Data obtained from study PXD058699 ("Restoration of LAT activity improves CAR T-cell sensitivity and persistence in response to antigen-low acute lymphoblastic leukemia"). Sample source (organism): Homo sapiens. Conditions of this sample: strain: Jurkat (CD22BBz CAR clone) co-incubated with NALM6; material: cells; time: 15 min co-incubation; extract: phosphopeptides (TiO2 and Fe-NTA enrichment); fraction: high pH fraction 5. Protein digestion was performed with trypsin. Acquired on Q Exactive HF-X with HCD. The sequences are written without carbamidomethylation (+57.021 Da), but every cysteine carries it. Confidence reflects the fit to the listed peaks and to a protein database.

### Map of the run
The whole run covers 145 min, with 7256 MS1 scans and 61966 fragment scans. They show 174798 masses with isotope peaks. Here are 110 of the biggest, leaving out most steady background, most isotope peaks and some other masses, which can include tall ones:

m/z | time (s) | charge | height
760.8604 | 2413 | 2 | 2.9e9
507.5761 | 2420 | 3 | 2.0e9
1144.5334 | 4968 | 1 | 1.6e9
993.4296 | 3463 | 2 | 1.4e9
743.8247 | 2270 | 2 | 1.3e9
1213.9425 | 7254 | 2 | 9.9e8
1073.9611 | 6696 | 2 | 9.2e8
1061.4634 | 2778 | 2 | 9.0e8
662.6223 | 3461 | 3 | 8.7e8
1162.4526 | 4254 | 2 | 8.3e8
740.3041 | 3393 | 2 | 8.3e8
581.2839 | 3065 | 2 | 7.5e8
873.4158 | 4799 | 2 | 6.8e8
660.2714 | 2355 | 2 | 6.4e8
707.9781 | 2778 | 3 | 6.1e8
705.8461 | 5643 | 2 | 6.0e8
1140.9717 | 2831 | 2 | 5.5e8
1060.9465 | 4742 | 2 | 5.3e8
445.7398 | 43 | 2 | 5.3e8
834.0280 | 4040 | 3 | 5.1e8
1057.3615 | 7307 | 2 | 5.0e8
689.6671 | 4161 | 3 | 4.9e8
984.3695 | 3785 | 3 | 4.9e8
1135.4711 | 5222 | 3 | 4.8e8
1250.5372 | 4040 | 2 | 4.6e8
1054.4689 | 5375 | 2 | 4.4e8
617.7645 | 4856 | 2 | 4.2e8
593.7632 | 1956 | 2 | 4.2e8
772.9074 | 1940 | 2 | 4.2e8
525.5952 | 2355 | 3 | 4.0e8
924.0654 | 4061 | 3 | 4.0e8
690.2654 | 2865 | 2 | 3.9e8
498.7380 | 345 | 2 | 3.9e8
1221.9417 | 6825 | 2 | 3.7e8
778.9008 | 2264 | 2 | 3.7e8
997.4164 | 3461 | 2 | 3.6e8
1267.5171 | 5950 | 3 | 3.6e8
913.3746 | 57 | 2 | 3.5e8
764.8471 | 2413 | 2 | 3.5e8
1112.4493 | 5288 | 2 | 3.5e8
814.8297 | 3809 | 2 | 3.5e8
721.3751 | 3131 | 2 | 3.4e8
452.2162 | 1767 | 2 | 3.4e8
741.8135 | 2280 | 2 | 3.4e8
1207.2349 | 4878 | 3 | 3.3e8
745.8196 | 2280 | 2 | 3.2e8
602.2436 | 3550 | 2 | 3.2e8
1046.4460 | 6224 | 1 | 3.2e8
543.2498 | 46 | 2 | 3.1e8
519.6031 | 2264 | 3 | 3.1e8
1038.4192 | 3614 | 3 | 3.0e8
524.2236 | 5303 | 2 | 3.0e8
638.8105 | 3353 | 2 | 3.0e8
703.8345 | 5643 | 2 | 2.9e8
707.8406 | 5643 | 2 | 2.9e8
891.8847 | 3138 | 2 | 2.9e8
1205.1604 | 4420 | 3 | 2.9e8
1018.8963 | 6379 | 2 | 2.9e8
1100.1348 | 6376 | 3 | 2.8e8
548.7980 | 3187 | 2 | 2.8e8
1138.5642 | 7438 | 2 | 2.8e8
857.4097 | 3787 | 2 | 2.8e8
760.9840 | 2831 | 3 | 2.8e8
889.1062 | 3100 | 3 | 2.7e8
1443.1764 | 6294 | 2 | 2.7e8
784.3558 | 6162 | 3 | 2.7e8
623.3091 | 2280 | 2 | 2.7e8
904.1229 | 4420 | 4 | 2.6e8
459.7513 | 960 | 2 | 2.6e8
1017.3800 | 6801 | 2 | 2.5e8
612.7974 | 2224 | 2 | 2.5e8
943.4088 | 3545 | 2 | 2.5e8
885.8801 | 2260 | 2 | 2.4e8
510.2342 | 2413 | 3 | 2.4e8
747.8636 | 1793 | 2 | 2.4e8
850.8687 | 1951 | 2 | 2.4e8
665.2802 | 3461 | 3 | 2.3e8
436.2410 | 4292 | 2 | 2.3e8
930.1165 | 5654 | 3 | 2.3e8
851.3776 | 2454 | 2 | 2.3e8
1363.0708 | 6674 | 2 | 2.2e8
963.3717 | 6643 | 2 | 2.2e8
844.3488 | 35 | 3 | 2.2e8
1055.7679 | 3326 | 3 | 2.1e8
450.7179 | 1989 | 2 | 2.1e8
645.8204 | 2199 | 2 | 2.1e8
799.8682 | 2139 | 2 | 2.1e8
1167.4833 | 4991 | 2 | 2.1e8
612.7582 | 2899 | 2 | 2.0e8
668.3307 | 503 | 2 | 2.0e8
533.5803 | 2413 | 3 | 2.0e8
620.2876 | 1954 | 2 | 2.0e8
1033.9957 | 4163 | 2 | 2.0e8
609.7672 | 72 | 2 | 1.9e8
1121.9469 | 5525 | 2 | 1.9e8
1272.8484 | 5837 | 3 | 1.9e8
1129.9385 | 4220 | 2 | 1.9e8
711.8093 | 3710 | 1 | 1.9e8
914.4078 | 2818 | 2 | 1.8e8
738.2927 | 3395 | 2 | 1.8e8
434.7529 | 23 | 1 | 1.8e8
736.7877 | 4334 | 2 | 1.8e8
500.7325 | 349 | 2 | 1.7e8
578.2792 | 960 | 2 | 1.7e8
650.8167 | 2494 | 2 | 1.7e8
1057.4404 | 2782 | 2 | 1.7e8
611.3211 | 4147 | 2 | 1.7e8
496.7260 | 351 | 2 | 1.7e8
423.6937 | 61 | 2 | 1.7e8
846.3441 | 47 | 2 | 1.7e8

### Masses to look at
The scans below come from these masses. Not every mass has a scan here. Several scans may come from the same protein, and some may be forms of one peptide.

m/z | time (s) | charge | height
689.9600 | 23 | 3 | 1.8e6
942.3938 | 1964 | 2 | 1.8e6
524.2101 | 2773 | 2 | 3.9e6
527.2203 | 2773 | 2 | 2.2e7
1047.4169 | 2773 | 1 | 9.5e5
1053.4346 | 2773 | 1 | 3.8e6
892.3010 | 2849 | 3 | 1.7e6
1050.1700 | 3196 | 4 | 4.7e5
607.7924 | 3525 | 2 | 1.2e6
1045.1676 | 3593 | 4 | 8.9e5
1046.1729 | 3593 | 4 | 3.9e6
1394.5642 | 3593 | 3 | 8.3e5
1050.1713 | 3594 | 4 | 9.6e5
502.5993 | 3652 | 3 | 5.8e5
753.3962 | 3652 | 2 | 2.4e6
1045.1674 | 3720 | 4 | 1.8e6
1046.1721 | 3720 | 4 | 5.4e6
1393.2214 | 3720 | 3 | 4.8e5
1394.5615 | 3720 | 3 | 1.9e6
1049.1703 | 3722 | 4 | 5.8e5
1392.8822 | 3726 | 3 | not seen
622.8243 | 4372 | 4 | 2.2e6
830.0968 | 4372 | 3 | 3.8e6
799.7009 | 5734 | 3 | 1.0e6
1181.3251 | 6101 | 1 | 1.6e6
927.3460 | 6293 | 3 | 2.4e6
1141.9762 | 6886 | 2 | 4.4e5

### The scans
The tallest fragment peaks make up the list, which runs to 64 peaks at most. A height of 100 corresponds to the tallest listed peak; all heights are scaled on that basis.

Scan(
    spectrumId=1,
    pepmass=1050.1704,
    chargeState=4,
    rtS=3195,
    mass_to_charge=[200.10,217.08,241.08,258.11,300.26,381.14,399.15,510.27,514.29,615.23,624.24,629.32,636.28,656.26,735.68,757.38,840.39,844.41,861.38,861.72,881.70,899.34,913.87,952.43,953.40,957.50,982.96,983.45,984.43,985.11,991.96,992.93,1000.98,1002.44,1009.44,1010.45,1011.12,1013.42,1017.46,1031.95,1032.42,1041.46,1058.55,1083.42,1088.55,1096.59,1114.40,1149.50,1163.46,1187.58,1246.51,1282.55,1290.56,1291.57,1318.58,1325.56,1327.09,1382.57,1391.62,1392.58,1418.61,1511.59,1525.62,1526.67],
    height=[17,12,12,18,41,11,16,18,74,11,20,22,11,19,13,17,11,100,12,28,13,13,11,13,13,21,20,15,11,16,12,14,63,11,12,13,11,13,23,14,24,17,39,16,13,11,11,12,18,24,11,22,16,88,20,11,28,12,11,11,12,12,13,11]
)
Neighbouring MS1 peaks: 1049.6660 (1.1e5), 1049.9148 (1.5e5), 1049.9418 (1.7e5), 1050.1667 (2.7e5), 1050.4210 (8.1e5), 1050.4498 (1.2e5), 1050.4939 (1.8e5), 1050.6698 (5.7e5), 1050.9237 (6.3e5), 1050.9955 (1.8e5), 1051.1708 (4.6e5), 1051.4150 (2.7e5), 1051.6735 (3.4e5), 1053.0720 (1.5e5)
Peptide call: QASEQENEDS(ph)M(ox)AEAPESNHPEDQETMETISQDPEHK(+4)
Est. probability: 0.90
Competing matches: -
Identified fragments: [(200.10, "b2"), (217.08, "int SE"), (258.11, "int EQ"), (399.15, "b4-NH3"), (514.29, "y4"), (629.32, "y5"), (656.26, "b6-NH3"), (757.38, "y6"), (844.41, "y7"), (861.38, "y22³⁺"), (861.72, "y22³⁺ iso1"), (899.34, "b8-NH3"), (952.43, "y16-NH3²⁺"), (957.50, "y8"), (1009.44, "y17²⁺"), (1058.55, "y9"), (1187.58, "y10"), (1282.55, "y22-H2O²⁺"), (1291.57, "y22²⁺"), (1318.58, "y23-NH3²⁺"), (1327.09, "y23²⁺"), (1391.62, "y24²⁺"), (1418.61, "y25-NH3²⁺")]

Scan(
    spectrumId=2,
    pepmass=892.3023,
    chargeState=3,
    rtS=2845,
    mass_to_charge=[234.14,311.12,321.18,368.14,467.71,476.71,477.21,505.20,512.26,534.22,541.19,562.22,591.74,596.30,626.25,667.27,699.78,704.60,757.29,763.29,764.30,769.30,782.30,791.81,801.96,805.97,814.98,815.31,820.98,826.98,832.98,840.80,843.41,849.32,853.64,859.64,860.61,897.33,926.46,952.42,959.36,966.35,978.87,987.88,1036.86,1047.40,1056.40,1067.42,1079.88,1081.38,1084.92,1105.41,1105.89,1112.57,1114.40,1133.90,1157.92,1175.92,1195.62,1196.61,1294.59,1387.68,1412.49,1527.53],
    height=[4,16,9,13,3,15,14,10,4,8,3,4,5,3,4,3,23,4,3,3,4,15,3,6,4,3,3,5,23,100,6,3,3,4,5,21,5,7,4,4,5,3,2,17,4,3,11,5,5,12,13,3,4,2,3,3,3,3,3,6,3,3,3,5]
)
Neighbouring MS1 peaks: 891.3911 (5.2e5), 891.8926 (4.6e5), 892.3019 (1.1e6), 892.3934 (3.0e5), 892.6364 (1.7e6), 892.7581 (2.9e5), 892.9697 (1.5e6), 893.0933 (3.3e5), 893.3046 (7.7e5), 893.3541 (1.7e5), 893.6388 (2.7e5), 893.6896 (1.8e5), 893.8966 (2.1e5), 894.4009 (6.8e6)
Peptide call: (ac)-MHGHGGYDS(ph)DFS(ph)DDERCGESSK
Est. probability: 0.99
Competing matches: -
Identified fragments: [(234.14, "y2"), (311.12, "b2"), (321.18, "y3"), (368.14, "b3"), (467.71, "y8-H2O²⁺"), (476.71, "y8²⁺"), (505.20, "b4"), (534.22, "y9²⁺"), (541.19, "b10-H3PO4²⁺"), (562.22, "b5"), (591.74, "y10²⁺"), (626.25, "y11-H3PO4²⁺"), (667.27, "y6"), (699.78, "y12-H3PO4²⁺"), (757.29, "y13-H3PO4²⁺"), (764.30, "b7-H2O"), (782.30, "b7"), (840.80, "y14-H3PO4²⁺"), (859.64, "p-H3PO4³⁺"), (897.33, "b8"), (952.42, "y8"), (966.35, "b9-H3PO4"), (1036.86, "y18-H3PO4²⁺"), (1081.38, "b10-H3PO4"), (1133.90, "y20-H3PO4²⁺")]

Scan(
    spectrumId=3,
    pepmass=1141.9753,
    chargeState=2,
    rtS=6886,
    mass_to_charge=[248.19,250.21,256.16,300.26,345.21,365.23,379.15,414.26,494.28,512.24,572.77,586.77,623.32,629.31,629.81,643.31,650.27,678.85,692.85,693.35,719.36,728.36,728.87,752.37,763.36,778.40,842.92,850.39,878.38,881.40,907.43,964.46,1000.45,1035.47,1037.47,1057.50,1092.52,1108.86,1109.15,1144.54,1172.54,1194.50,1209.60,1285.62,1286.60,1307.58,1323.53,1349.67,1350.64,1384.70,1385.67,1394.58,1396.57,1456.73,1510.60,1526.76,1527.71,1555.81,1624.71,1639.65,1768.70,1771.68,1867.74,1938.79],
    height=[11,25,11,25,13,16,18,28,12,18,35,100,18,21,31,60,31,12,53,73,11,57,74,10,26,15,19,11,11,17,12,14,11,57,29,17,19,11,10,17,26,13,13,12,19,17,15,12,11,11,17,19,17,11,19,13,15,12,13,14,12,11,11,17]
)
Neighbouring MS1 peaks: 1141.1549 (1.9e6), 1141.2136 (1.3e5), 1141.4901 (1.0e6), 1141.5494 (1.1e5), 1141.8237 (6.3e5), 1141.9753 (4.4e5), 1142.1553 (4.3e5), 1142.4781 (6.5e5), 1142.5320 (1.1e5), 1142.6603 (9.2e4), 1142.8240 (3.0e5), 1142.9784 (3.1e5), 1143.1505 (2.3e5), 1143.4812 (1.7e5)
Peptide call: FACLS(ph)PGYYSPDYGLPS(ph)PK(+4)
Est. probability: 0.90
Competing matches: -
Identified fragments: [(248.19, "y2"), (379.15, "b3"), (414.26, "y4-H3PO4"), (512.24, "y4"), (572.77, "y10²⁺"), (878.38, "b8-H3PO4"), (1057.50, "y9"), (1144.54, "y10"), (1209.60, "y11-H3PO4"), (1307.58, "y11"), (1323.53, "b11"), (1526.76, "y14-H3PO4"), (1624.71, "y14"), (1771.68, "b15")]

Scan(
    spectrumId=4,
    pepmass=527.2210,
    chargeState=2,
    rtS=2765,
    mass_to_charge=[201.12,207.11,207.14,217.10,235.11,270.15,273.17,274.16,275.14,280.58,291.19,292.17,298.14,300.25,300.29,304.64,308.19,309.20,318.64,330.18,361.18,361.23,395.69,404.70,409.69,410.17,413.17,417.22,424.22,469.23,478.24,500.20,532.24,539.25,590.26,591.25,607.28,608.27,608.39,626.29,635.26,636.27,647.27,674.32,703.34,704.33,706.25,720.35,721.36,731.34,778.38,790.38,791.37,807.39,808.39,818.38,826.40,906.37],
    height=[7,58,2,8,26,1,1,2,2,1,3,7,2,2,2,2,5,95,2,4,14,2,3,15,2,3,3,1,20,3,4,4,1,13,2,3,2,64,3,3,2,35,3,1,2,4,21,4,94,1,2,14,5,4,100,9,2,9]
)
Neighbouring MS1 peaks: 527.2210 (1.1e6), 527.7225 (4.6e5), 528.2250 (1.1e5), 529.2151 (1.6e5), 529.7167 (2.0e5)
Peptide call: FSLS(ph)DDQR(+6)
Est. probability: 0.99
Competing matches: -
Identified fragments: [(201.12, "int SL"), (207.11, "a2"), (217.10, "b2-H2O"), (235.11, "b2"), (291.19, "y2-H2O"), (292.17, "y2-NH3"), (304.64, "y5-H3PO4²⁺"), (309.20, "y2"), (330.18, "b3-H2O"), (361.18, "y6-H3PO4²⁺"), (404.70, "y7-H3PO4²⁺"), (410.17, "y6²⁺"), (417.22, "b4-H3PO4"), (424.22, "y3"), (478.24, "p-H3PO4²⁺"), (532.24, "b5-H3PO4"), (539.25, "y4"), (608.27, "y5-H3PO4"), (647.27, "b6-H3PO4"), (706.25, "y5"), (721.36, "y6-H3PO4"), (808.39, "y7-H3PO4"), (906.37, "y7")]

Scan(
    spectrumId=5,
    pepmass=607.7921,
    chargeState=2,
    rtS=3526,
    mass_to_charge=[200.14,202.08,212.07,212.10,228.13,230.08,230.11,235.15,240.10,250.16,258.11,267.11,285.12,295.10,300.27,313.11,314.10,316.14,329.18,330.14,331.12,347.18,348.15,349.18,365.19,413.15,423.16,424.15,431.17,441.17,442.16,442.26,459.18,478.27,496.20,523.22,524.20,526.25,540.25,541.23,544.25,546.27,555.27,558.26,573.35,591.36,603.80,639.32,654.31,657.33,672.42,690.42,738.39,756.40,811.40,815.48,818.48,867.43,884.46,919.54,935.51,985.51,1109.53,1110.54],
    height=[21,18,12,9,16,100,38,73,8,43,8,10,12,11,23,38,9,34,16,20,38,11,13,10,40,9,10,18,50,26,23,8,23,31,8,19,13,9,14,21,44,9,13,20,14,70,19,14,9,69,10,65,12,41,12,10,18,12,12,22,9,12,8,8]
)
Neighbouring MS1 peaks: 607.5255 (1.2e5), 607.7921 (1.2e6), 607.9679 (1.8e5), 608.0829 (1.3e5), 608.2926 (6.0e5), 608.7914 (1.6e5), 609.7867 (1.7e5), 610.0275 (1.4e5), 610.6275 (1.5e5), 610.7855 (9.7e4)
Peptide call: no confident match

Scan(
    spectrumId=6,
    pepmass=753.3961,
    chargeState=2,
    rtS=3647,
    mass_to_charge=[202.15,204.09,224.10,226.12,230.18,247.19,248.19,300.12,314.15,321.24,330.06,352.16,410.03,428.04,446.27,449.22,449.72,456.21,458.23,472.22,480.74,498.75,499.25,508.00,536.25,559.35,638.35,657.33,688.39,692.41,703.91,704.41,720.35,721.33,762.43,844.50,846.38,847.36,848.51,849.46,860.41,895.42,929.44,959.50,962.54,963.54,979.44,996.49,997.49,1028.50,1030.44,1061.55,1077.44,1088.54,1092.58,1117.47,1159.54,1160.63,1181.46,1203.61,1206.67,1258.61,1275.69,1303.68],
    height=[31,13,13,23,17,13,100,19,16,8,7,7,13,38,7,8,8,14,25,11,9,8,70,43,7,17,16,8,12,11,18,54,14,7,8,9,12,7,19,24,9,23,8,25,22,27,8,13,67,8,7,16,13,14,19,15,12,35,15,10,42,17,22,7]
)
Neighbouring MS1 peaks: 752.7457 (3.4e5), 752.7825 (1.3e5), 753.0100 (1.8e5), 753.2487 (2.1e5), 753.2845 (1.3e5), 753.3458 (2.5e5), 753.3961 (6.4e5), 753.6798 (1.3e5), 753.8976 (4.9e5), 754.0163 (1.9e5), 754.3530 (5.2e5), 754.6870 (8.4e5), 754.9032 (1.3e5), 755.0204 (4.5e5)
Peptide call: K(+4)S(ph)PFLSSAEGAVPK(+4)
Est. probability: 0.99
Competing matches: -
Identified fragments: [(202.15, "b2-H3PO4"), (230.18, "y2-H2O"), (248.19, "y2"), (300.12, "b2"), (446.27, "b4-H3PO4"), (559.35, "b5-H3PO4"), (638.35, "y13-H3PO4²⁺"), (657.33, "b5"), (704.41, "p-H3PO4²⁺"), (762.43, "y8"), (849.46, "y9"), (962.54, "y10"), (1061.55, "b11-H3PO4"), (1092.58, "y11-NH3"), (1159.54, "b11"), (1160.63, "b12-H3PO4"), (1206.67, "y12"), (1258.61, "b12"), (1275.69, "y13-H3PO4")]

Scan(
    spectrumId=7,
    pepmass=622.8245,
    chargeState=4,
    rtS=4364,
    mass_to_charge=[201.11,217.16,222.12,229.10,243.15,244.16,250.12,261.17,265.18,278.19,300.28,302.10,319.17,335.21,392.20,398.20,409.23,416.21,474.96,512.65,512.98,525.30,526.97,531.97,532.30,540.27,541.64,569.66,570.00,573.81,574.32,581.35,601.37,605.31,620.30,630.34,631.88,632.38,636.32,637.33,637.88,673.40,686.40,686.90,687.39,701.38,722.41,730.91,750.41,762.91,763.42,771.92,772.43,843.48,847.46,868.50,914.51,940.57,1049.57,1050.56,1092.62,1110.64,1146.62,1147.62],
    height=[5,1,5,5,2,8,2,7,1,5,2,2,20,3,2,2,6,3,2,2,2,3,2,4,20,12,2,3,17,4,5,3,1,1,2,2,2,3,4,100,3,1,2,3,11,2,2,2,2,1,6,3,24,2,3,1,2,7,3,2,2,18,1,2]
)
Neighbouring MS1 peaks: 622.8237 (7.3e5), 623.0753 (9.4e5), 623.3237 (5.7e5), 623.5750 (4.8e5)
Peptide call: GDEK(+4)PVASVR(+6)PVQST(ph)PIPMMPR(+6)
Est. probability: 0.90
Competing matches: GDEK(+4)PVASVR(+6)PVQS(ph)TPIPMMPR(+6) [0.05]
Identified fragments (best match): [(201.11, "int PM-CO"), (229.10, "int PM"), (261.17, "y2-NH3"), (278.19, "y2"), (302.10, "b3"), (319.17, "y5²⁺"), (392.20, "y3-NH3"), (409.23, "y3"), (416.21, "b4-H2O"), (525.30, "b10²⁺"), (540.27, "y4"), (620.30, "y5-NH3"), (630.34, "b6"), (637.33, "y5"), (687.39, "b13²⁺"), (701.38, "b7"), (730.91, "b14²⁺"), (750.41, "y6"), (772.43, "b15-H3PO4²⁺"), (847.46, "y7")]

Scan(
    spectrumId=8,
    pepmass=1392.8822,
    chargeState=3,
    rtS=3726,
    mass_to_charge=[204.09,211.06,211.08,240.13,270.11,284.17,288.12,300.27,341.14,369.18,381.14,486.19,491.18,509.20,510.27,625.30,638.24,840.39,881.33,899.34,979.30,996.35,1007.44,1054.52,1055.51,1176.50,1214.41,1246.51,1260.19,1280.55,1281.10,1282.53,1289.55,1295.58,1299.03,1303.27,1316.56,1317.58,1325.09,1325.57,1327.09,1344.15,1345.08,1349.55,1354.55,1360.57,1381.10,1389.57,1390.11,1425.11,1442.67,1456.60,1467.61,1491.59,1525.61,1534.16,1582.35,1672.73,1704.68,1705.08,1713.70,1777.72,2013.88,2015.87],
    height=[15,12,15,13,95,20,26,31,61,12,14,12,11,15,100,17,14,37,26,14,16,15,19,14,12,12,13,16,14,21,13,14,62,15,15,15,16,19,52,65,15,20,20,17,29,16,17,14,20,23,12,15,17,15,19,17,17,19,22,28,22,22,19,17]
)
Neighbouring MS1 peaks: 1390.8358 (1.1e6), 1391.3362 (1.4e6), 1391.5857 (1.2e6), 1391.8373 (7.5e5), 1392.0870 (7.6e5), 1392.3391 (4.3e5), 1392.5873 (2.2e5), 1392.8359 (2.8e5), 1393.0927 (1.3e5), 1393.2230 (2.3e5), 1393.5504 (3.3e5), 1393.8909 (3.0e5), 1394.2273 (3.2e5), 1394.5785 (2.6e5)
Peptide call: (pyro)-QAS(ph)EQENEDSM(ox)AEAPESNHPEDQETMETISQDPEHK
Est. probability: 0.65
Competing matches: (pyro)-QASEQENEDS(ph)M(ox)AEAPESNHPEDQETMETISQDPEHK [0.25]
Identified fragments (best match): [(284.17, "y2"), (341.14, "int QDP"), (369.18, "int AEAP"), (381.14, "b4-H3PO4"), (491.18, "int ETME"), (509.20, "b5-H3PO4"), (510.27, "y4"), (625.30, "y5"), (638.24, "b6-H3PO4"), (840.39, "y7"), (881.33, "b8-H3PO4"), (979.30, "b8"), (996.35, "b9-H3PO4"), (1007.44, "y17²⁺"), (1054.52, "y9"), (1176.50, "y20²⁺"), (1280.55, "y22-H2O²⁺"), (1289.55, "y22²⁺"), (1316.56, "y23-NH3²⁺"), (1325.09, "y23²⁺"), (1381.10, "y24-NH3²⁺"), (1389.57, "y24²⁺"), (1425.11, "y25²⁺"), (1672.73, "y14"), (2013.88, "y17")]

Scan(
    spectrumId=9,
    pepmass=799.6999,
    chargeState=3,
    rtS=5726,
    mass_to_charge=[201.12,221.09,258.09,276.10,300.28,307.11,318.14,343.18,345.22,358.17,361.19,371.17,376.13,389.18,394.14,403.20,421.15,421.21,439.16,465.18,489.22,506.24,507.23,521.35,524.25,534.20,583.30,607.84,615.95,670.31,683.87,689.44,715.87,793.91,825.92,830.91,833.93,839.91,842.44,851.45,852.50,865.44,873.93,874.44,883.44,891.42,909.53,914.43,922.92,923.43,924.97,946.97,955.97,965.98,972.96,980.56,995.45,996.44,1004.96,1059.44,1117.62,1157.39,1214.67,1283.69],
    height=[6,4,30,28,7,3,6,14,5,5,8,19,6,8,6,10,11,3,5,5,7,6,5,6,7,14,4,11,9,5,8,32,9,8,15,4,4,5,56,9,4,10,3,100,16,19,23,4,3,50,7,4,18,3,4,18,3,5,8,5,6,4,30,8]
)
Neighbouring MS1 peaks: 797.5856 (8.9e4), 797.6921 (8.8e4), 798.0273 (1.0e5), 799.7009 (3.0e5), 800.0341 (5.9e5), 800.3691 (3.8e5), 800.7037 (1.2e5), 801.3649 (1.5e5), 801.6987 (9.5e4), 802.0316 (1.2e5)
Peptide call: GMSIYPGYM(ox)S(ph)PHAGYPAGGLLR(+6)
Est. probability: 0.99
Competing matches: -
Identified fragments: [(201.12, "int SI"), (221.09, "int GY"), (258.09, "b3-H2O"), (276.10, "b3"), (318.14, "int YPG"), (345.22, "y7²⁺"), (361.19, "a4"), (371.17, "b4-H2O"), (389.18, "b4"), (465.18, "int PGYM(ox)"), (521.35, "y5"), (607.84, "y12²⁺"), (689.44, "y7"), (715.87, "y14-H3PO4²⁺"), (825.92, "y16-H3PO4²⁺"), (852.50, "y8"), (874.44, "y17-H3PO4²⁺"), (891.42, "y17-CH4SO²⁺"), (909.53, "y9"), (914.43, "y17-H2O²⁺"), (923.43, "y17²⁺"), (955.97, "y18-H3PO4²⁺"), (972.96, "y18-CH4SO²⁺"), (980.56, "y10"), (996.44, "y18-NH3²⁺"), (1004.96, "y18²⁺"), (1117.62, "y11"), (1214.67, "y12"), (1283.69, "y13-H3PO4")]

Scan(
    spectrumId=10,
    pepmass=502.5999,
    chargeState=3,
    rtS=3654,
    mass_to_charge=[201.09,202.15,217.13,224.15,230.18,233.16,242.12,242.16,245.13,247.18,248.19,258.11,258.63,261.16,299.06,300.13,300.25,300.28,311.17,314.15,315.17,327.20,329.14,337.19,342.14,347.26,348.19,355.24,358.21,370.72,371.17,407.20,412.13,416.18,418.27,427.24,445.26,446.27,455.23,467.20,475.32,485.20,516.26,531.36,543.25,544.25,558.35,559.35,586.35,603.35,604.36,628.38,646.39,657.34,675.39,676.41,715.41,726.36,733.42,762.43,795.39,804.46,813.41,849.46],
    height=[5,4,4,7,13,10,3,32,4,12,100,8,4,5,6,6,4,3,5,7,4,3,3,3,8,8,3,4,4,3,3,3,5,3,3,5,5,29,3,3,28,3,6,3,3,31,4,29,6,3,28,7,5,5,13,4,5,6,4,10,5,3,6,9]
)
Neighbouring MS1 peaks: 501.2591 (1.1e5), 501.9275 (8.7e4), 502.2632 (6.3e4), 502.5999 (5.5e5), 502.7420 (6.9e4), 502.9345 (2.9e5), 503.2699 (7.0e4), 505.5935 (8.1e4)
The same neutral mass as scan 6, in a different charge state and at about the same time. The peaks in common include scan 6's b2, b5, y2, y8 and y9.
Peptide call: K(+4)S(ph)PFLSSAEGAVPK(+4)
Est. probability: 0.99
Competing matches: -
Identified fragments: [(201.09, "int AE"), (202.15, "b2-H3PO4"), (217.13, "int PF-CO"), (230.18, "y2-H2O"), (233.16, "int FL-CO"), (245.13, "int PF"), (248.19, "y2"), (258.11, "int AEG"), (261.16, "int FL"), (300.13, "b2"), (329.14, "int AEGA"), (347.26, "y3"), (348.19, "int FLS"), (358.21, "int PFL"), (407.20, "b7-H2O²⁺"), (412.13, "int S(ph)PF"), (446.27, "b4-H3PO4"), (475.32, "y5"), (544.25, "b4"), (559.35, "b5-H3PO4"), (586.35, "y6-H2O"), (604.36, "y6"), (646.39, "b6-H3PO4"), (657.34, "b5"), (675.39, "y7"), (726.36, "b6-H2O"), (733.42, "b7-H3PO4"), (762.43, "y8"), (804.46, "b8-H3PO4"), (849.46, "y9")]

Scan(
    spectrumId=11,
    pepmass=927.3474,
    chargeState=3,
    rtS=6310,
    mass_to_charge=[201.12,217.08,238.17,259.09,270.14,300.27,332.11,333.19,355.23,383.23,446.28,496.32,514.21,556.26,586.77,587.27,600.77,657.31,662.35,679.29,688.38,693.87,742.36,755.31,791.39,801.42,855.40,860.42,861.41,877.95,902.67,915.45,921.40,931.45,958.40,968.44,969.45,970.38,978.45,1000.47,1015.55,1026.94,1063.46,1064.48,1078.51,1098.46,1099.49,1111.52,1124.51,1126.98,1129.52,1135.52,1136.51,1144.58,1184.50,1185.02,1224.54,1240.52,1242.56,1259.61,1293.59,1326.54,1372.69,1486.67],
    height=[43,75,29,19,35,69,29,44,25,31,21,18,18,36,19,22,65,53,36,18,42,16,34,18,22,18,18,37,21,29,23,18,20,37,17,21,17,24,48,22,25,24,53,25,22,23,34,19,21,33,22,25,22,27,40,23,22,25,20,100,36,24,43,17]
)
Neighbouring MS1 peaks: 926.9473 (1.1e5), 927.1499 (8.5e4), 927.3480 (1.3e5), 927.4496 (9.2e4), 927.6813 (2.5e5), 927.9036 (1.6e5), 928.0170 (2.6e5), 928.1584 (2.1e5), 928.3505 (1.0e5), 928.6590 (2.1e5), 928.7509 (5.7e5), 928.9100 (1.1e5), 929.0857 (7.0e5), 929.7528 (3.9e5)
Peptide call: SEDSLLRNS(ph)DEEES(ph)AS(ph)ESELWK
Est. probability: 0.75
Competing matches: SEDS(ph)LLRNSDEEES(ph)AS(ph)ESELWK [0.15]
Identified fragments (best match): [(217.08, "b2"), (332.11, "b3"), (333.19, "y2"), (446.28, "y3"), (514.21, "b5-H2O"), (662.35, "y5"), (679.29, "b12-H3PO4²⁺"), (791.39, "y6"), (801.42, "b7"), (860.42, "y7-H3PO4"), (915.45, "b8"), (931.45, "y8-H3PO4"), (958.40, "y7"), (1098.46, "y9-H3PO4"), (1099.49, "b10-H3PO4"), (1326.54, "b11")]

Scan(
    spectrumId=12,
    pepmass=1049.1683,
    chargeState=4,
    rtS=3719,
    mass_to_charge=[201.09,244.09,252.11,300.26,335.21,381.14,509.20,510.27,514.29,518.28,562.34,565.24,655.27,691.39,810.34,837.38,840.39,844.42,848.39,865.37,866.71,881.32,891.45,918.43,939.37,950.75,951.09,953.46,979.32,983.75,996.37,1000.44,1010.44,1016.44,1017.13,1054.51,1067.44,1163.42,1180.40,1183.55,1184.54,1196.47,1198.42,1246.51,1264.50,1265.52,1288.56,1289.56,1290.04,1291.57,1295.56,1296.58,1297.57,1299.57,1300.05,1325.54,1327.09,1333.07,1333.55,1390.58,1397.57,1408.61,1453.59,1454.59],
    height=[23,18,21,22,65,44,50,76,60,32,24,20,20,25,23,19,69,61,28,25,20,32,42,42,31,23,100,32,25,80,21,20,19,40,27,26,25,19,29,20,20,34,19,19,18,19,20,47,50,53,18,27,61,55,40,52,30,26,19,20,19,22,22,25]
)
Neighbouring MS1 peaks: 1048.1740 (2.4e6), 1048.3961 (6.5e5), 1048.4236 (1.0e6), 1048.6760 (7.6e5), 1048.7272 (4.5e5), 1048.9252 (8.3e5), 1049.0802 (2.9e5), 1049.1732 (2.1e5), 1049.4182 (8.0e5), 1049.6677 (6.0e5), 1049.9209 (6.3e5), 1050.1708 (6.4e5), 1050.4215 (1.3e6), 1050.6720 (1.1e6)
Peptide call: QAS(ph)EQENEDSMAEAPESNHPEDQETM(ox)ETISQDPEHK
Est. probability: 0.50
Competing matches: QASEQENEDS(ph)MAEAPESNHPEDQETM(ox)ETISQDPEHK [0.30]; QAS(ph)EQENEDSM(ox)AEAPESNHPEDQETMETISQDPEHK [0.05]
Identified fragments (best match): [(510.27, "y4"), (565.24, "int PESNH"), (655.27, "b6-H3PO4"), (840.39, "y7"), (865.37, "y22³⁺"), (953.46, "y8"), (979.32, "b8-NH3"), (1054.51, "y9"), (1180.40, "b10-H2O"), (1183.55, "y10"), (1288.56, "y22-H2O²⁺"), (1297.57, "y22²⁺"), (1333.07, "y23²⁺"), (1397.57, "y24²⁺")]

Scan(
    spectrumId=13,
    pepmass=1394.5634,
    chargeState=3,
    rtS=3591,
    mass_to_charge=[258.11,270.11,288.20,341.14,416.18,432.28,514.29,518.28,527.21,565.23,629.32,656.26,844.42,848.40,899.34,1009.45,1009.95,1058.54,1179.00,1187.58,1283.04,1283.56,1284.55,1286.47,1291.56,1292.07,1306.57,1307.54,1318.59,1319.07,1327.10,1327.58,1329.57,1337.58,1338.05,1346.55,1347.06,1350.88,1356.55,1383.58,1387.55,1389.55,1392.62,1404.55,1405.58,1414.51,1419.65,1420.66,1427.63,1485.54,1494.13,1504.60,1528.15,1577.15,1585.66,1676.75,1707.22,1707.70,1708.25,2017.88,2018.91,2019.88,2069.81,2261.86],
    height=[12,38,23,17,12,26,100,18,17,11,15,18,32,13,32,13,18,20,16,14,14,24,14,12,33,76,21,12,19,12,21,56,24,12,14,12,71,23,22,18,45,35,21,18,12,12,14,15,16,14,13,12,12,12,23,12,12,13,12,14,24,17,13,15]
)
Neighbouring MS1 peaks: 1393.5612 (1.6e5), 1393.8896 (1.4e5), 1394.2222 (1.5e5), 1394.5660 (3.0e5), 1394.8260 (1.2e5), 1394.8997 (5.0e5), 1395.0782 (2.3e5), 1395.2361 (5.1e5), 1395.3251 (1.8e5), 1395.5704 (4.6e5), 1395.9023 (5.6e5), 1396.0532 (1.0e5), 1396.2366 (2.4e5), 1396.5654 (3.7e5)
Relative to scan 1, the neutral mass is about 15.98 Da lighter. Recurring here: that scan's y4, y5, y7, y9, y10, y17²⁺, y22²⁺ and y23²⁺.
Peptide call: QASEQENEDS(ph)MAEAPESNHPEDQETMETISQDPEHK(+4)
Est. probability: 0.85
Competing matches: -
Identified fragments: [(270.11, "b3-NH3"), (288.20, "y2"), (341.14, "int QDP"), (416.18, "b4"), (514.29, "y4"), (527.21, "b5-NH3"), (565.23, "int PESNH"), (629.32, "y5"), (656.26, "b6-NH3"), (844.42, "y7"), (899.34, "b8-NH3"), (1009.45, "y17²⁺"), (1009.95, "y17²⁺ iso1"), (1058.54, "y9"), (1187.58, "y10"), (1283.04, "y22-NH3²⁺"), (1291.56, "y22²⁺"), (1318.59, "y23-NH3²⁺"), (1327.10, "y23²⁺"), (1419.65, "y12"), (1420.66, "y12 iso1"), (1676.75, "y14"), (2017.88, "y17"), (2261.86, "b20")]

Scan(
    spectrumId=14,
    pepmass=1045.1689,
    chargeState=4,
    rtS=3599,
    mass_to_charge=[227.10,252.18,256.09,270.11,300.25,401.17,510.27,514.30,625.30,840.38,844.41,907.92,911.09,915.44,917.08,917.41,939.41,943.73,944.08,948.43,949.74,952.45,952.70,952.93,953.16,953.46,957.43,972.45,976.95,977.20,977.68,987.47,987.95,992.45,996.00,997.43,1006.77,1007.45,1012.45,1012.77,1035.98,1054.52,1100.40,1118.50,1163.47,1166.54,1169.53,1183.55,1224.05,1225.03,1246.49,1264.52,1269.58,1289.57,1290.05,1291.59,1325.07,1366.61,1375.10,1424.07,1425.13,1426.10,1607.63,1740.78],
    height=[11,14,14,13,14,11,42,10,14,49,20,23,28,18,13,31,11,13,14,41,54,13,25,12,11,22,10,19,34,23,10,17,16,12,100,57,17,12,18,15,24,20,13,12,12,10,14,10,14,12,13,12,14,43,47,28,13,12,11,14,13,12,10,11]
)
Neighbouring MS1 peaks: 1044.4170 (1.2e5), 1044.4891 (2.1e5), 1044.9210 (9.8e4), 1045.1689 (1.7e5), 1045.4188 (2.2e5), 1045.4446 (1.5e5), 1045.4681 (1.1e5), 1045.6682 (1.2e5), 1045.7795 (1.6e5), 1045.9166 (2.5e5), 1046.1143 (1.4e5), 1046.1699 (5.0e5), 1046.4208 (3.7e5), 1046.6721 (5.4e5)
Compared with scan 13, the neutral mass is about 4.02 Da lighter. Shifted by that mass: scan 13's y4 to 510.27, y5 to 625.30, y7 to 840.38, y9 to 1054.52, y10 to 1183.55.
Peptide call: QASEQENEDS(ph)MAEAPESNHPEDQETMETISQDPEHK
Est. probability: 0.75
Competing matches: QAS(ph)EQENEDSMAEAPESNHPEDQETMETISQDPEHK [0.15]
Identified fragments (best match): [(270.11, "b3-NH3"), (510.27, "y4"), (625.30, "y5"), (840.38, "y7"), (953.46, "y8"), (1007.45, "y17²⁺"), (1054.52, "y9"), (1100.40, "b10-H3PO4"), (1166.54, "y10-NH3"), (1183.55, "y10"), (1289.57, "y22²⁺"), (1325.07, "y23²⁺"), (1425.13, "y25²⁺")]

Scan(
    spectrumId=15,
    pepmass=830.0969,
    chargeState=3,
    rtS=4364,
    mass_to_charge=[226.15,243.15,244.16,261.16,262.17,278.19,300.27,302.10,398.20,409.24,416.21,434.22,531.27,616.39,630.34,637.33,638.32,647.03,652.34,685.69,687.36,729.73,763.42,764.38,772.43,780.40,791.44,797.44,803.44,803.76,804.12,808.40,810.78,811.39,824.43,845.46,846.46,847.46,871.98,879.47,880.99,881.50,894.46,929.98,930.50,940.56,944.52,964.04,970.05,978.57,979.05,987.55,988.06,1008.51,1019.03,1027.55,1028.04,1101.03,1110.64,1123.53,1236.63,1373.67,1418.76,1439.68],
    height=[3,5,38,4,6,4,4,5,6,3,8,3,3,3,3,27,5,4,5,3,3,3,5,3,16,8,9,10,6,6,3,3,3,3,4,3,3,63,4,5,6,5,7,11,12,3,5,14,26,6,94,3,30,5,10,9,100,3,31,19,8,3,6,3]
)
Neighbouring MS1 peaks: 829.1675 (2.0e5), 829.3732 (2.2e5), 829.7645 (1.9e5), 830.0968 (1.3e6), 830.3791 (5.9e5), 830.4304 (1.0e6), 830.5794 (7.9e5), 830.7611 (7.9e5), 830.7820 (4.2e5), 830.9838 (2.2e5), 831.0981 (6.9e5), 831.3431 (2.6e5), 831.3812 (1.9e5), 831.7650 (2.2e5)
Same neutral mass as scan 7, at another charge and at about the same time. Shared peaks include that scan's b3, b6, y2, y5 and y7.
Peptide call: GDEK(+4)PVASVR(+6)PVQST(ph)PIPMMPR(+6)
Est. probability: 0.80
Competing matches: GDEK(+4)PVASVR(+6)PVQS(ph)TPIPMMPR(+6) [0.10]
Identified fragments (best match): [(244.16, "int EK(+4)-H2O"), (261.16, "y2-NH3"), (262.17, "int EK(+4)"), (278.19, "y2"), (302.10, "b3"), (416.21, "b4-H2O"), (434.22, "b4"), (531.27, "b5"), (616.39, "int PVASVR(+6)"), (630.34, "b6"), (637.33, "y5"), (729.73, "y19³⁺"), (772.43, "b15-H3PO4²⁺"), (797.44, "p-H3PO4³⁺"), (824.43, "p-NH3³⁺"), (845.46, "y15-H3PO4²⁺"), (847.46, "y7"), (880.99, "y16-H3PO4²⁺"), (894.46, "y15²⁺"), (929.98, "y16²⁺"), (930.50, "y8-H3PO4"), (979.05, "y18-H3PO4²⁺"), (1019.03, "y18-H2O²⁺"), (1028.04, "y18²⁺"), (1439.68, "y12")]

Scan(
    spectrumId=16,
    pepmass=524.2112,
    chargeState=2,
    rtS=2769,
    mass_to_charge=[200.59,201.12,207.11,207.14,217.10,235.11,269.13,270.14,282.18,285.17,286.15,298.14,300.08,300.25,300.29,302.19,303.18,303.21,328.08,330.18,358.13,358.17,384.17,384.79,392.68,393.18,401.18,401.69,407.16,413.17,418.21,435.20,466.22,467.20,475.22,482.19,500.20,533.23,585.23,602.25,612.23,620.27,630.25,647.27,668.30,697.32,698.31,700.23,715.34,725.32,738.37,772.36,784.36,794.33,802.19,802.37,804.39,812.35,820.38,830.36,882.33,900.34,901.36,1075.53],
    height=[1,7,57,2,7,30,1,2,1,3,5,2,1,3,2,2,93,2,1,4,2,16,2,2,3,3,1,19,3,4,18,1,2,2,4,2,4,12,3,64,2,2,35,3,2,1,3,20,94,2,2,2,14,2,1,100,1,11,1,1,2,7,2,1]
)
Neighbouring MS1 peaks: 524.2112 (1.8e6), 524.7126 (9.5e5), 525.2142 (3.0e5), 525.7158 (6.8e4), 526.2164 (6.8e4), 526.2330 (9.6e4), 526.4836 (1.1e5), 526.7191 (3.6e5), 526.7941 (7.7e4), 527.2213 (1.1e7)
Compared with scan 4, the neutral mass is about 6.02 Da lighter. Recurring here: scan 4's b2. Moved by the same mass, divided by the ion's charge: scan 4's y2 to 303.18, y3 to 418.21, y4 to 533.23, y5 to 700.23, y6²⁺ to 407.16.
Peptide call: FSLS(ph)DDQR
Est. probability: 0.99
Competing matches: -
Identified fragments: [(201.12, "int SL"), (207.11, "a2"), (217.10, "b2-H2O"), (235.11, "b2"), (285.17, "y2-H2O"), (286.15, "y2-NH3"), (303.18, "y2"), (330.18, "b3-H2O"), (358.17, "y6-H3PO4²⁺"), (401.18, "y3-NH3"), (401.69, "y7-H3PO4²⁺"), (407.16, "y6²⁺"), (418.21, "y3"), (475.22, "p-H3PO4²⁺"), (533.23, "y4"), (602.25, "y5-H3PO4"), (647.27, "b6-H3PO4"), (700.23, "y5"), (715.34, "y6-H3PO4"), (802.37, "y7-H3PO4"), (882.33, "y7-H2O"), (900.34, "y7")]

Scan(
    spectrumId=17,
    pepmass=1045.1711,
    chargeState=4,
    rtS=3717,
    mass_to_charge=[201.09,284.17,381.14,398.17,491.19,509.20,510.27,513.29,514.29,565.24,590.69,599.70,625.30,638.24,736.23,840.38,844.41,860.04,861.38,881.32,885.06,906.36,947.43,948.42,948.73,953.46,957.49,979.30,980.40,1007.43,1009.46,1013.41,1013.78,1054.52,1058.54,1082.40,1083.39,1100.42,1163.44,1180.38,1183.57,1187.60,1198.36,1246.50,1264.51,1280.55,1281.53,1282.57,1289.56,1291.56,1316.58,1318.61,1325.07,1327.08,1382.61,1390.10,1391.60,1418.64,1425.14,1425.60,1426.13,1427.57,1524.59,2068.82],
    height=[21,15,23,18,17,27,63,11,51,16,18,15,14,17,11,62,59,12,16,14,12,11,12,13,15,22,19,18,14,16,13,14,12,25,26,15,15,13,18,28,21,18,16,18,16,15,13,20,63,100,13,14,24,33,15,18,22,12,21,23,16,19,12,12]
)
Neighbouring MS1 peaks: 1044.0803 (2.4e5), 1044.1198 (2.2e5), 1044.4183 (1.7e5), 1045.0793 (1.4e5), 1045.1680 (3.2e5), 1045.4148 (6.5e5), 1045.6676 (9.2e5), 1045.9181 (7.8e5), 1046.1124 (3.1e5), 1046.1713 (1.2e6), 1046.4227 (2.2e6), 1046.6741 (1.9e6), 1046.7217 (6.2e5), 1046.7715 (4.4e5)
Relative to scan 13, the neutral mass is about 4.01 Da lighter. Moved by the same mass: scan 13's y4 to 510.27, y5 to 625.30, y7 to 840.38, y9 to 1054.52, y10 to 1183.57.
Peptide call: QAS(ph)EQENEDSMAEAPESNHPEDQETMETISQDPEHK
Est. probability: 0.90
Competing matches: -
Identified fragments: [(284.17, "y2"), (398.17, "b4-H3PO4"), (510.27, "y4"), (565.24, "int PESNH"), (625.30, "y5"), (736.23, "b6-NH3"), (840.38, "y7"), (860.04, "y22³⁺"), (953.46, "y8"), (979.30, "b8-NH3"), (1007.43, "y17²⁺"), (1054.52, "y9"), (1100.42, "b10-H3PO4"), (1180.38, "b10-H2O"), (1183.57, "y10"), (1280.55, "y22-H2O²⁺"), (1289.56, "y22²⁺"), (1316.58, "y23-NH3²⁺"), (1325.07, "y23²⁺")]

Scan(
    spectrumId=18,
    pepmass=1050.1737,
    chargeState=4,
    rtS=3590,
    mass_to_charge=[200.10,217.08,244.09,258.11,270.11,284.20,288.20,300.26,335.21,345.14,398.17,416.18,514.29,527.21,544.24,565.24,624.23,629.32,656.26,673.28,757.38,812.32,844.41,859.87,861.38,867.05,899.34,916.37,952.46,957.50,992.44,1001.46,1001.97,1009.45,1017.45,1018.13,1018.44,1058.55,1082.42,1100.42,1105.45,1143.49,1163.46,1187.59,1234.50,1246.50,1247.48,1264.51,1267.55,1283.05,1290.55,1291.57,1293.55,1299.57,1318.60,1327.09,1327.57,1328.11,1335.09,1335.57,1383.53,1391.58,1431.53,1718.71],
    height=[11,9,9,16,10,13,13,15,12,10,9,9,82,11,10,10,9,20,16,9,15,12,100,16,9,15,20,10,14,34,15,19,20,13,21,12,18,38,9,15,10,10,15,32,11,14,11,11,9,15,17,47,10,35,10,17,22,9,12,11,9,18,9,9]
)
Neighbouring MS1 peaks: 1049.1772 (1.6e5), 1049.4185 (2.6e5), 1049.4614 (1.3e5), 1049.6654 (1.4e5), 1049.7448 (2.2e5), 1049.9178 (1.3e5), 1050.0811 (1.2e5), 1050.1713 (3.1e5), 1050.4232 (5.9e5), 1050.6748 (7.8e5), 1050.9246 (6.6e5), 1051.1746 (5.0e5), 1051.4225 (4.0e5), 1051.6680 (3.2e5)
The same precursor as scan 1, but 7 min later. A modification may sit on another residue here, which would move the fragments between the two sites. Recurring here: scan 1's b2, y4, y5, y6, y7, y8, y9 and y10.
Peptide call: QASEQENEDS(ph)MAEAPESNHPEDQETM(ox)ETISQDPEHK(+4)
Est. probability: 0.70
Competing matches: QASEQENEDS(ph)M(ox)AEAPESNHPEDQETMETISQDPEHK(+4) [0.25]
Identified fragments (best match): [(200.10, "b2"), (217.08, "int SE"), (244.09, "int EN"), (258.11, "int EQ"), (270.11, "b3-NH3"), (288.20, "y2"), (345.14, "int SEQ"), (398.17, "b4-H2O"), (416.18, "b4"), (514.29, "y4"), (527.21, "b5-NH3"), (544.24, "b5"), (565.24, "int PESNH"), (629.32, "y5"), (656.26, "b6-NH3"), (673.28, "b6"), (757.38, "y6"), (844.41, "y7"), (899.34, "b8-NH3"), (916.37, "b8"), (957.50, "y8"), (1017.45, "y17²⁺"), (1058.55, "y9"), (1100.42, "b10-H3PO4"), (1187.59, "y10"), (1290.55, "y22-H2O²⁺"), (1299.57, "y22²⁺"), (1335.09, "y23²⁺"), (1431.53, "b13-H3PO4")]

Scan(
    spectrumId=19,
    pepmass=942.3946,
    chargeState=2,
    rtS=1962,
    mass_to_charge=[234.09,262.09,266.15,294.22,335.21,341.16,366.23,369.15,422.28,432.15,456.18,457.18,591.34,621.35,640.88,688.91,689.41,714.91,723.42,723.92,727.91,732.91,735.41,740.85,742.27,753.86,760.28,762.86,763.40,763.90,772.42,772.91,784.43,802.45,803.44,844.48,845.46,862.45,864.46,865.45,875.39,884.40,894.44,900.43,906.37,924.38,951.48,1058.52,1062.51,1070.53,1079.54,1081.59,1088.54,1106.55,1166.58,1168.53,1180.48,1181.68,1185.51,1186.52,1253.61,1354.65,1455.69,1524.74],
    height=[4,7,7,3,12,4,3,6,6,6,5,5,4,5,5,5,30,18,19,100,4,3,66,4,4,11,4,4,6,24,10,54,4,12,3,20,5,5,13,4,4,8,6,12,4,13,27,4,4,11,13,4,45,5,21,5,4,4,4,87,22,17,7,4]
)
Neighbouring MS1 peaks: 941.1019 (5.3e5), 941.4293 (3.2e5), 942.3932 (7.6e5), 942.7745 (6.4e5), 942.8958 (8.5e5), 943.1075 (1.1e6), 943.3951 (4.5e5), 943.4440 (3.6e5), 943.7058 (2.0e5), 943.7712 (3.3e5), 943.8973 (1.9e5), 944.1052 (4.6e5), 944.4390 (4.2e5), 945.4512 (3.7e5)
Peptide call: CTS(ph)TTSSQSEPSEQLR(+6)
Est. probability: 0.85
Competing matches: CTST(ph)TSSQSEPSEQLR(+6) [0.15]
Identified fragments (best match): [(234.09, "a2"), (262.09, "b2"), (294.22, "y2"), (422.28, "y3"), (432.15, "b4-H3PO4"), (735.41, "y6"), (762.86, "y14-H3PO4²⁺"), (864.46, "y7"), (951.48, "y8"), (1062.51, "y9-NH3"), (1079.54, "y9"), (1166.58, "y10"), (1253.61, "y11"), (1354.65, "y12"), (1455.69, "y13")]

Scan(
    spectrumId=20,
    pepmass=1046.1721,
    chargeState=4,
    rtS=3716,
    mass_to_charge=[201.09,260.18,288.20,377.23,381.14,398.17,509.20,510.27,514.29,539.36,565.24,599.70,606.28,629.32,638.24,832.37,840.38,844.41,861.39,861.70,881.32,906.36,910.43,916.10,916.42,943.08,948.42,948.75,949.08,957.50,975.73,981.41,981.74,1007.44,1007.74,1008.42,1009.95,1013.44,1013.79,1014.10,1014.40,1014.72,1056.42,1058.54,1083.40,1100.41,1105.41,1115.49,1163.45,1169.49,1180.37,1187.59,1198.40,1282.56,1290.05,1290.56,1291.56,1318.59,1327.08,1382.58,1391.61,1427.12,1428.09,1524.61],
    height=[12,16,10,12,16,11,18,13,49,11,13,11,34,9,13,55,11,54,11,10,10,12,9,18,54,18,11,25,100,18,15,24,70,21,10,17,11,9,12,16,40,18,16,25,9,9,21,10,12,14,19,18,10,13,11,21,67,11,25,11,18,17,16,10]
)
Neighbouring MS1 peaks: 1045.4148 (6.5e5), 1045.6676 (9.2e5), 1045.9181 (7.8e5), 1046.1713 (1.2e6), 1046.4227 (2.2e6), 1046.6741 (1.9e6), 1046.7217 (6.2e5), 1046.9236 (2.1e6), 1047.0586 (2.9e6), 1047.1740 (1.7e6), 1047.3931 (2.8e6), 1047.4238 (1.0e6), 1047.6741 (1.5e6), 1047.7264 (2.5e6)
The same neutral mass as scan 13, in a different charge state, but 2 min later. A modification may sit on another residue here, which would move the fragments between the two sites. Shared peaks include scan 13's y2, y4, y5, y7, y9, y10, y22²⁺ and y23²⁺.
Peptide call: QAS(ph)EQENEDSMAEAPESNHPEDQETMETISQDPEHK(+4)
Est. probability: 0.75
Competing matches: QASEQENEDS(ph)MAEAPESNHPEDQETMETISQDPEHK(+4) [0.15]
Identified fragments (best match): [(288.20, "y2"), (398.17, "b4-H3PO4"), (514.29, "y4"), (565.24, "int PESNH"), (629.32, "y5"), (844.41, "y7"), (861.39, "y22³⁺"), (957.50, "y8"), (1058.54, "y9"), (1100.41, "b10-H3PO4"), (1180.37, "b10-H2O"), (1187.59, "y10"), (1198.40, "b10"), (1282.56, "y22-H2O²⁺"), (1291.56, "y22²⁺"), (1327.08, "y23²⁺"), (1391.61, "y24²⁺"), (1427.12, "y25²⁺")]

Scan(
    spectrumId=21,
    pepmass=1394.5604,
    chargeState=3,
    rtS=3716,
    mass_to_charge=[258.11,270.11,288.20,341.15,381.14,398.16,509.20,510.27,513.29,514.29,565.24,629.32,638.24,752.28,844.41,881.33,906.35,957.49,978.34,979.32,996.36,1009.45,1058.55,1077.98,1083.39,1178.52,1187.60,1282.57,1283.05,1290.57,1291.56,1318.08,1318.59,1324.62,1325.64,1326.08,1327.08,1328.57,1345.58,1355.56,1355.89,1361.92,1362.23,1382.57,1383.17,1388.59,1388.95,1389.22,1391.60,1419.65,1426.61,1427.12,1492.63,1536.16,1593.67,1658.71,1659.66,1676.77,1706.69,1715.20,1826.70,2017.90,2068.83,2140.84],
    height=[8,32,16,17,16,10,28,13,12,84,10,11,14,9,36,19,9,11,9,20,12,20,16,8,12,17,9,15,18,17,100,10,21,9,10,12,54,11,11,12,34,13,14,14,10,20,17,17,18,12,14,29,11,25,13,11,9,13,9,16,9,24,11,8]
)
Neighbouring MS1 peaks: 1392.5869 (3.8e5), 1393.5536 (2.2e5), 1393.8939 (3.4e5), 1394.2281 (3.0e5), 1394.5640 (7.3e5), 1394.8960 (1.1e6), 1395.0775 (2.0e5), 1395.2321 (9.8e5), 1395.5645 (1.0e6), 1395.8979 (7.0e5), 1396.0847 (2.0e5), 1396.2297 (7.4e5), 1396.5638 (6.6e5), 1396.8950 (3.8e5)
Same precursor as scan 13, but 2 min later. A modification may sit on another residue here, which would move the fragments between the two sites. The peaks in common include scan 13's y5, y7, y9, y14, y17, y17²⁺, y22²⁺ and y23²⁺.
Peptide call: QAS(ph)EQENEDSMAEAPESNHPEDQETMETISQDPEHK(+4)
Est. probability: 0.98
Competing matches: -
Identified fragments: [(258.11, "int EQ"), (288.20, "y2"), (341.15, "int QDP"), (398.16, "b4-H3PO4"), (514.29, "y4"), (565.24, "int PESNH"), (629.32, "y5"), (844.41, "y7"), (957.49, "y8"), (1009.45, "y17²⁺"), (1058.55, "y9"), (1077.98, "y18²⁺"), (1178.52, "y20²⁺"), (1283.05, "y22-NH3²⁺"), (1291.56, "y22²⁺"), (1318.08, "y23-H2O²⁺"), (1318.59, "y23-H2O²⁺ iso1"), (1327.08, "y23²⁺"), (1391.60, "y24²⁺"), (1427.12, "y25²⁺"), (1492.63, "y26²⁺"), (1536.16, "y27²⁺"), (1593.67, "y28²⁺"), (1676.77, "y14"), (1706.69, "y30-NH3²⁺"), (1715.20, "y30²⁺"), (2017.90, "y17")]

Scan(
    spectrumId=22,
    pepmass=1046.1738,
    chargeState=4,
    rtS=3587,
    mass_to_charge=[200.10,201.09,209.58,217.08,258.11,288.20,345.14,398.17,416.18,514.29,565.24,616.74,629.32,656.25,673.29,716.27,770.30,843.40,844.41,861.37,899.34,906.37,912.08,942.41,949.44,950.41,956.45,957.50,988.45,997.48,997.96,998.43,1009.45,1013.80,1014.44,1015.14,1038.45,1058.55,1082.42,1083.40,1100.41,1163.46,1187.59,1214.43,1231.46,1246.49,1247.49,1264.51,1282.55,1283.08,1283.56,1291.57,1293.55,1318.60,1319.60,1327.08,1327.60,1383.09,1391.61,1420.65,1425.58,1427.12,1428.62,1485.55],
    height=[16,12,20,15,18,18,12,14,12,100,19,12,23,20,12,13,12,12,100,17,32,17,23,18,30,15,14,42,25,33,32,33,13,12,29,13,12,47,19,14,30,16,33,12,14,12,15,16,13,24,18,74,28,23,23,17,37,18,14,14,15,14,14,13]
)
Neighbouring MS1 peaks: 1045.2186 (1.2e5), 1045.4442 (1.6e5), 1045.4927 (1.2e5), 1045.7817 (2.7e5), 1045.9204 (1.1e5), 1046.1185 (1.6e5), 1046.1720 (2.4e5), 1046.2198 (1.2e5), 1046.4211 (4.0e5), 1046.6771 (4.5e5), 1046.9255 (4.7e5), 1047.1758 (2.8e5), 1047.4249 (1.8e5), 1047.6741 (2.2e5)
The same neutral mass as scan 13, at another charge and at about the same time. Recurring here: that scan's y4, y5, y7, y9, y10, y17²⁺, y22²⁺ and y23²⁺.
Peptide call: QASEQENEDS(ph)MAEAPESNHPEDQETMETISQDPEHK(+4)
Est. probability: 0.90
Competing matches: -
Identified fragments: [(200.10, "b2"), (201.09, "int AE"), (217.08, "int SE"), (258.11, "int EQ"), (288.20, "y2"), (345.14, "int SEQ"), (398.17, "b4-H2O"), (416.18, "b4"), (514.29, "y4"), (565.24, "int PESNH"), (629.32, "y5"), (656.25, "b6-NH3"), (673.29, "b6"), (770.30, "b7-NH3"), (844.41, "y7"), (861.37, "y22³⁺"), (899.34, "b8-NH3"), (957.50, "y8"), (1009.45, "y17²⁺"), (1058.55, "y9"), (1082.42, "b20-H3PO4²⁺"), (1100.41, "b10-H3PO4"), (1187.59, "y10"), (1231.46, "b11-H3PO4"), (1282.55, "y22-H2O²⁺"), (1283.08, "y22-NH3²⁺"), (1291.57, "y22²⁺"), (1318.60, "y23-NH3²⁺"), (1327.08, "y23²⁺"), (1383.09, "y24-NH3²⁺"), (1391.61, "y24²⁺"), (1427.12, "y25²⁺")]

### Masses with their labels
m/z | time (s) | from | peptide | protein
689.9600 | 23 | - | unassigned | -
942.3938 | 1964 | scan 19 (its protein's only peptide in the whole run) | CTS(ph)TTSSQSEPSEQLR(+6) (site uncertain) | RAD54L2 (rests on one peptide)
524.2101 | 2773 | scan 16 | FSLS(ph)DDQR | ANKRD11
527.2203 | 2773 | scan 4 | FSLS(ph)DDQR(+6) | ANKRD11
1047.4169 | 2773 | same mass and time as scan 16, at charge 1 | FSLS(ph)DDQR | ANKRD11
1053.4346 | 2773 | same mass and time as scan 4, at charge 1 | FSLS(ph)DDQR(+6) | ANKRD11
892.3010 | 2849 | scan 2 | (ac)-MHGHGGYDS(ph)DFS(ph)DDERCGESSK | FRA10AC1
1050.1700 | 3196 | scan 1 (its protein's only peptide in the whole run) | QASEQENEDS(ph)M(ox)AEAPESNHPEDQETMETISQDPEHK(+4) | TRMT6 (rests on one peptide)
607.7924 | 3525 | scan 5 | unassigned | -
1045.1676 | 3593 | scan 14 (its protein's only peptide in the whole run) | QASEQENEDS(ph)MAEAPESNHPEDQETMETISQDPEHK (site uncertain) | TRMT6 (rests on one peptide)
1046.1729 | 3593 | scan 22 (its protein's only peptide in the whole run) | QASEQENEDS(ph)MAEAPESNHPEDQETMETISQDPEHK(+4) | TRMT6 (rests on one peptide)
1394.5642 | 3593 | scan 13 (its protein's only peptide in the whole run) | QASEQENEDS(ph)MAEAPESNHPEDQETMETISQDPEHK(+4) | TRMT6 (rests on one peptide)
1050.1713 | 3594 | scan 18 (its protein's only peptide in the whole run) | QASEQENEDS(ph)MAEAPESNHPEDQETM(ox)ETISQDPEHK(+4) (site uncertain) | TRMT6 (rests on one peptide)
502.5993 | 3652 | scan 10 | K(+4)S(ph)PFLSSAEGAVPK(+4) | ANKRD11
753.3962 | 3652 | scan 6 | K(+4)S(ph)PFLSSAEGAVPK(+4) | ANKRD11
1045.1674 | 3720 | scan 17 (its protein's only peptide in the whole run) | QAS(ph)EQENEDSMAEAPESNHPEDQETMETISQDPEHK | TRMT6 (rests on one peptide)
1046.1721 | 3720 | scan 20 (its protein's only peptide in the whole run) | QAS(ph)EQENEDSMAEAPESNHPEDQETMETISQDPEHK(+4) (site uncertain) | TRMT6 (rests on one peptide)
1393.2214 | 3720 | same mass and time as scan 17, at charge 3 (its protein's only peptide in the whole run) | QAS(ph)EQENEDSMAEAPESNHPEDQETMETISQDPEHK | TRMT6 (rests on one peptide)
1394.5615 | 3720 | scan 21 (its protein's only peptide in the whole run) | QAS(ph)EQENEDSMAEAPESNHPEDQETMETISQDPEHK(+4) | TRMT6 (rests on one peptide)
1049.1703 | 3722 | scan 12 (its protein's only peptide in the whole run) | QAS(ph)EQENEDSMAEAPESNHPEDQETM(ox)ETISQDPEHK (site uncertain) | TRMT6 (rests on one peptide)
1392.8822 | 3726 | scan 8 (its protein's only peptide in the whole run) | (pyro)-QAS(ph)EQENEDSM(ox)AEAPESNHPEDQETMETISQDPEHK (site uncertain) | TRMT6 (rests on one peptide)
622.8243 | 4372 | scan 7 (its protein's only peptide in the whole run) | GDEK(+4)PVASVR(+6)PVQST(ph)PIPMMPR(+6) (site uncertain) | RAD54L2 (rests on one peptide)
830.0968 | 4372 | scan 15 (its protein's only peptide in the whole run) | GDEK(+4)PVASVR(+6)PVQST(ph)PIPMMPR(+6) (site uncertain) | RAD54L2 (rests on one peptide)
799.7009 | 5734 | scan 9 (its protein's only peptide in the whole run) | GMSIYPGYM(ox)S(ph)PHAGYPAGGLLR(+6) | RAD54L2 (rests on one peptide)
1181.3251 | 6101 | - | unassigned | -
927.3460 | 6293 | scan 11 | SEDSLLRNS(ph)DEEES(ph)AS(ph)ESELWK (site uncertain) | FRA10AC1
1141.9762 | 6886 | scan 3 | FACLS(ph)PGYYSPDYGLPS(ph)PK(+4) | ANKRD11

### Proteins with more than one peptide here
- Scans 2 and 11: 2 peptides of Protein FRA10AC1 (FRA10AC1, Q70Z53). These scans cover residues 1-22 and 270-291 of its 315 residues.
- Scans 3, 4, 6, 10 and 16: 3 peptides of Ankyrin repeat domain-containing protein 11 (ANKRD11, Q6UB99). These scans cover residues 608-621, 831-838 and 1843-1861 of its 2663 residues.
- Scans 7, 9, 15 and 19: 3 peptides of Helicase ARIP4 (RAD54L2, Q9Y4B4). These scans cover residues 71-86, 1015-1036 and 1412-1433 of its 1467 residues.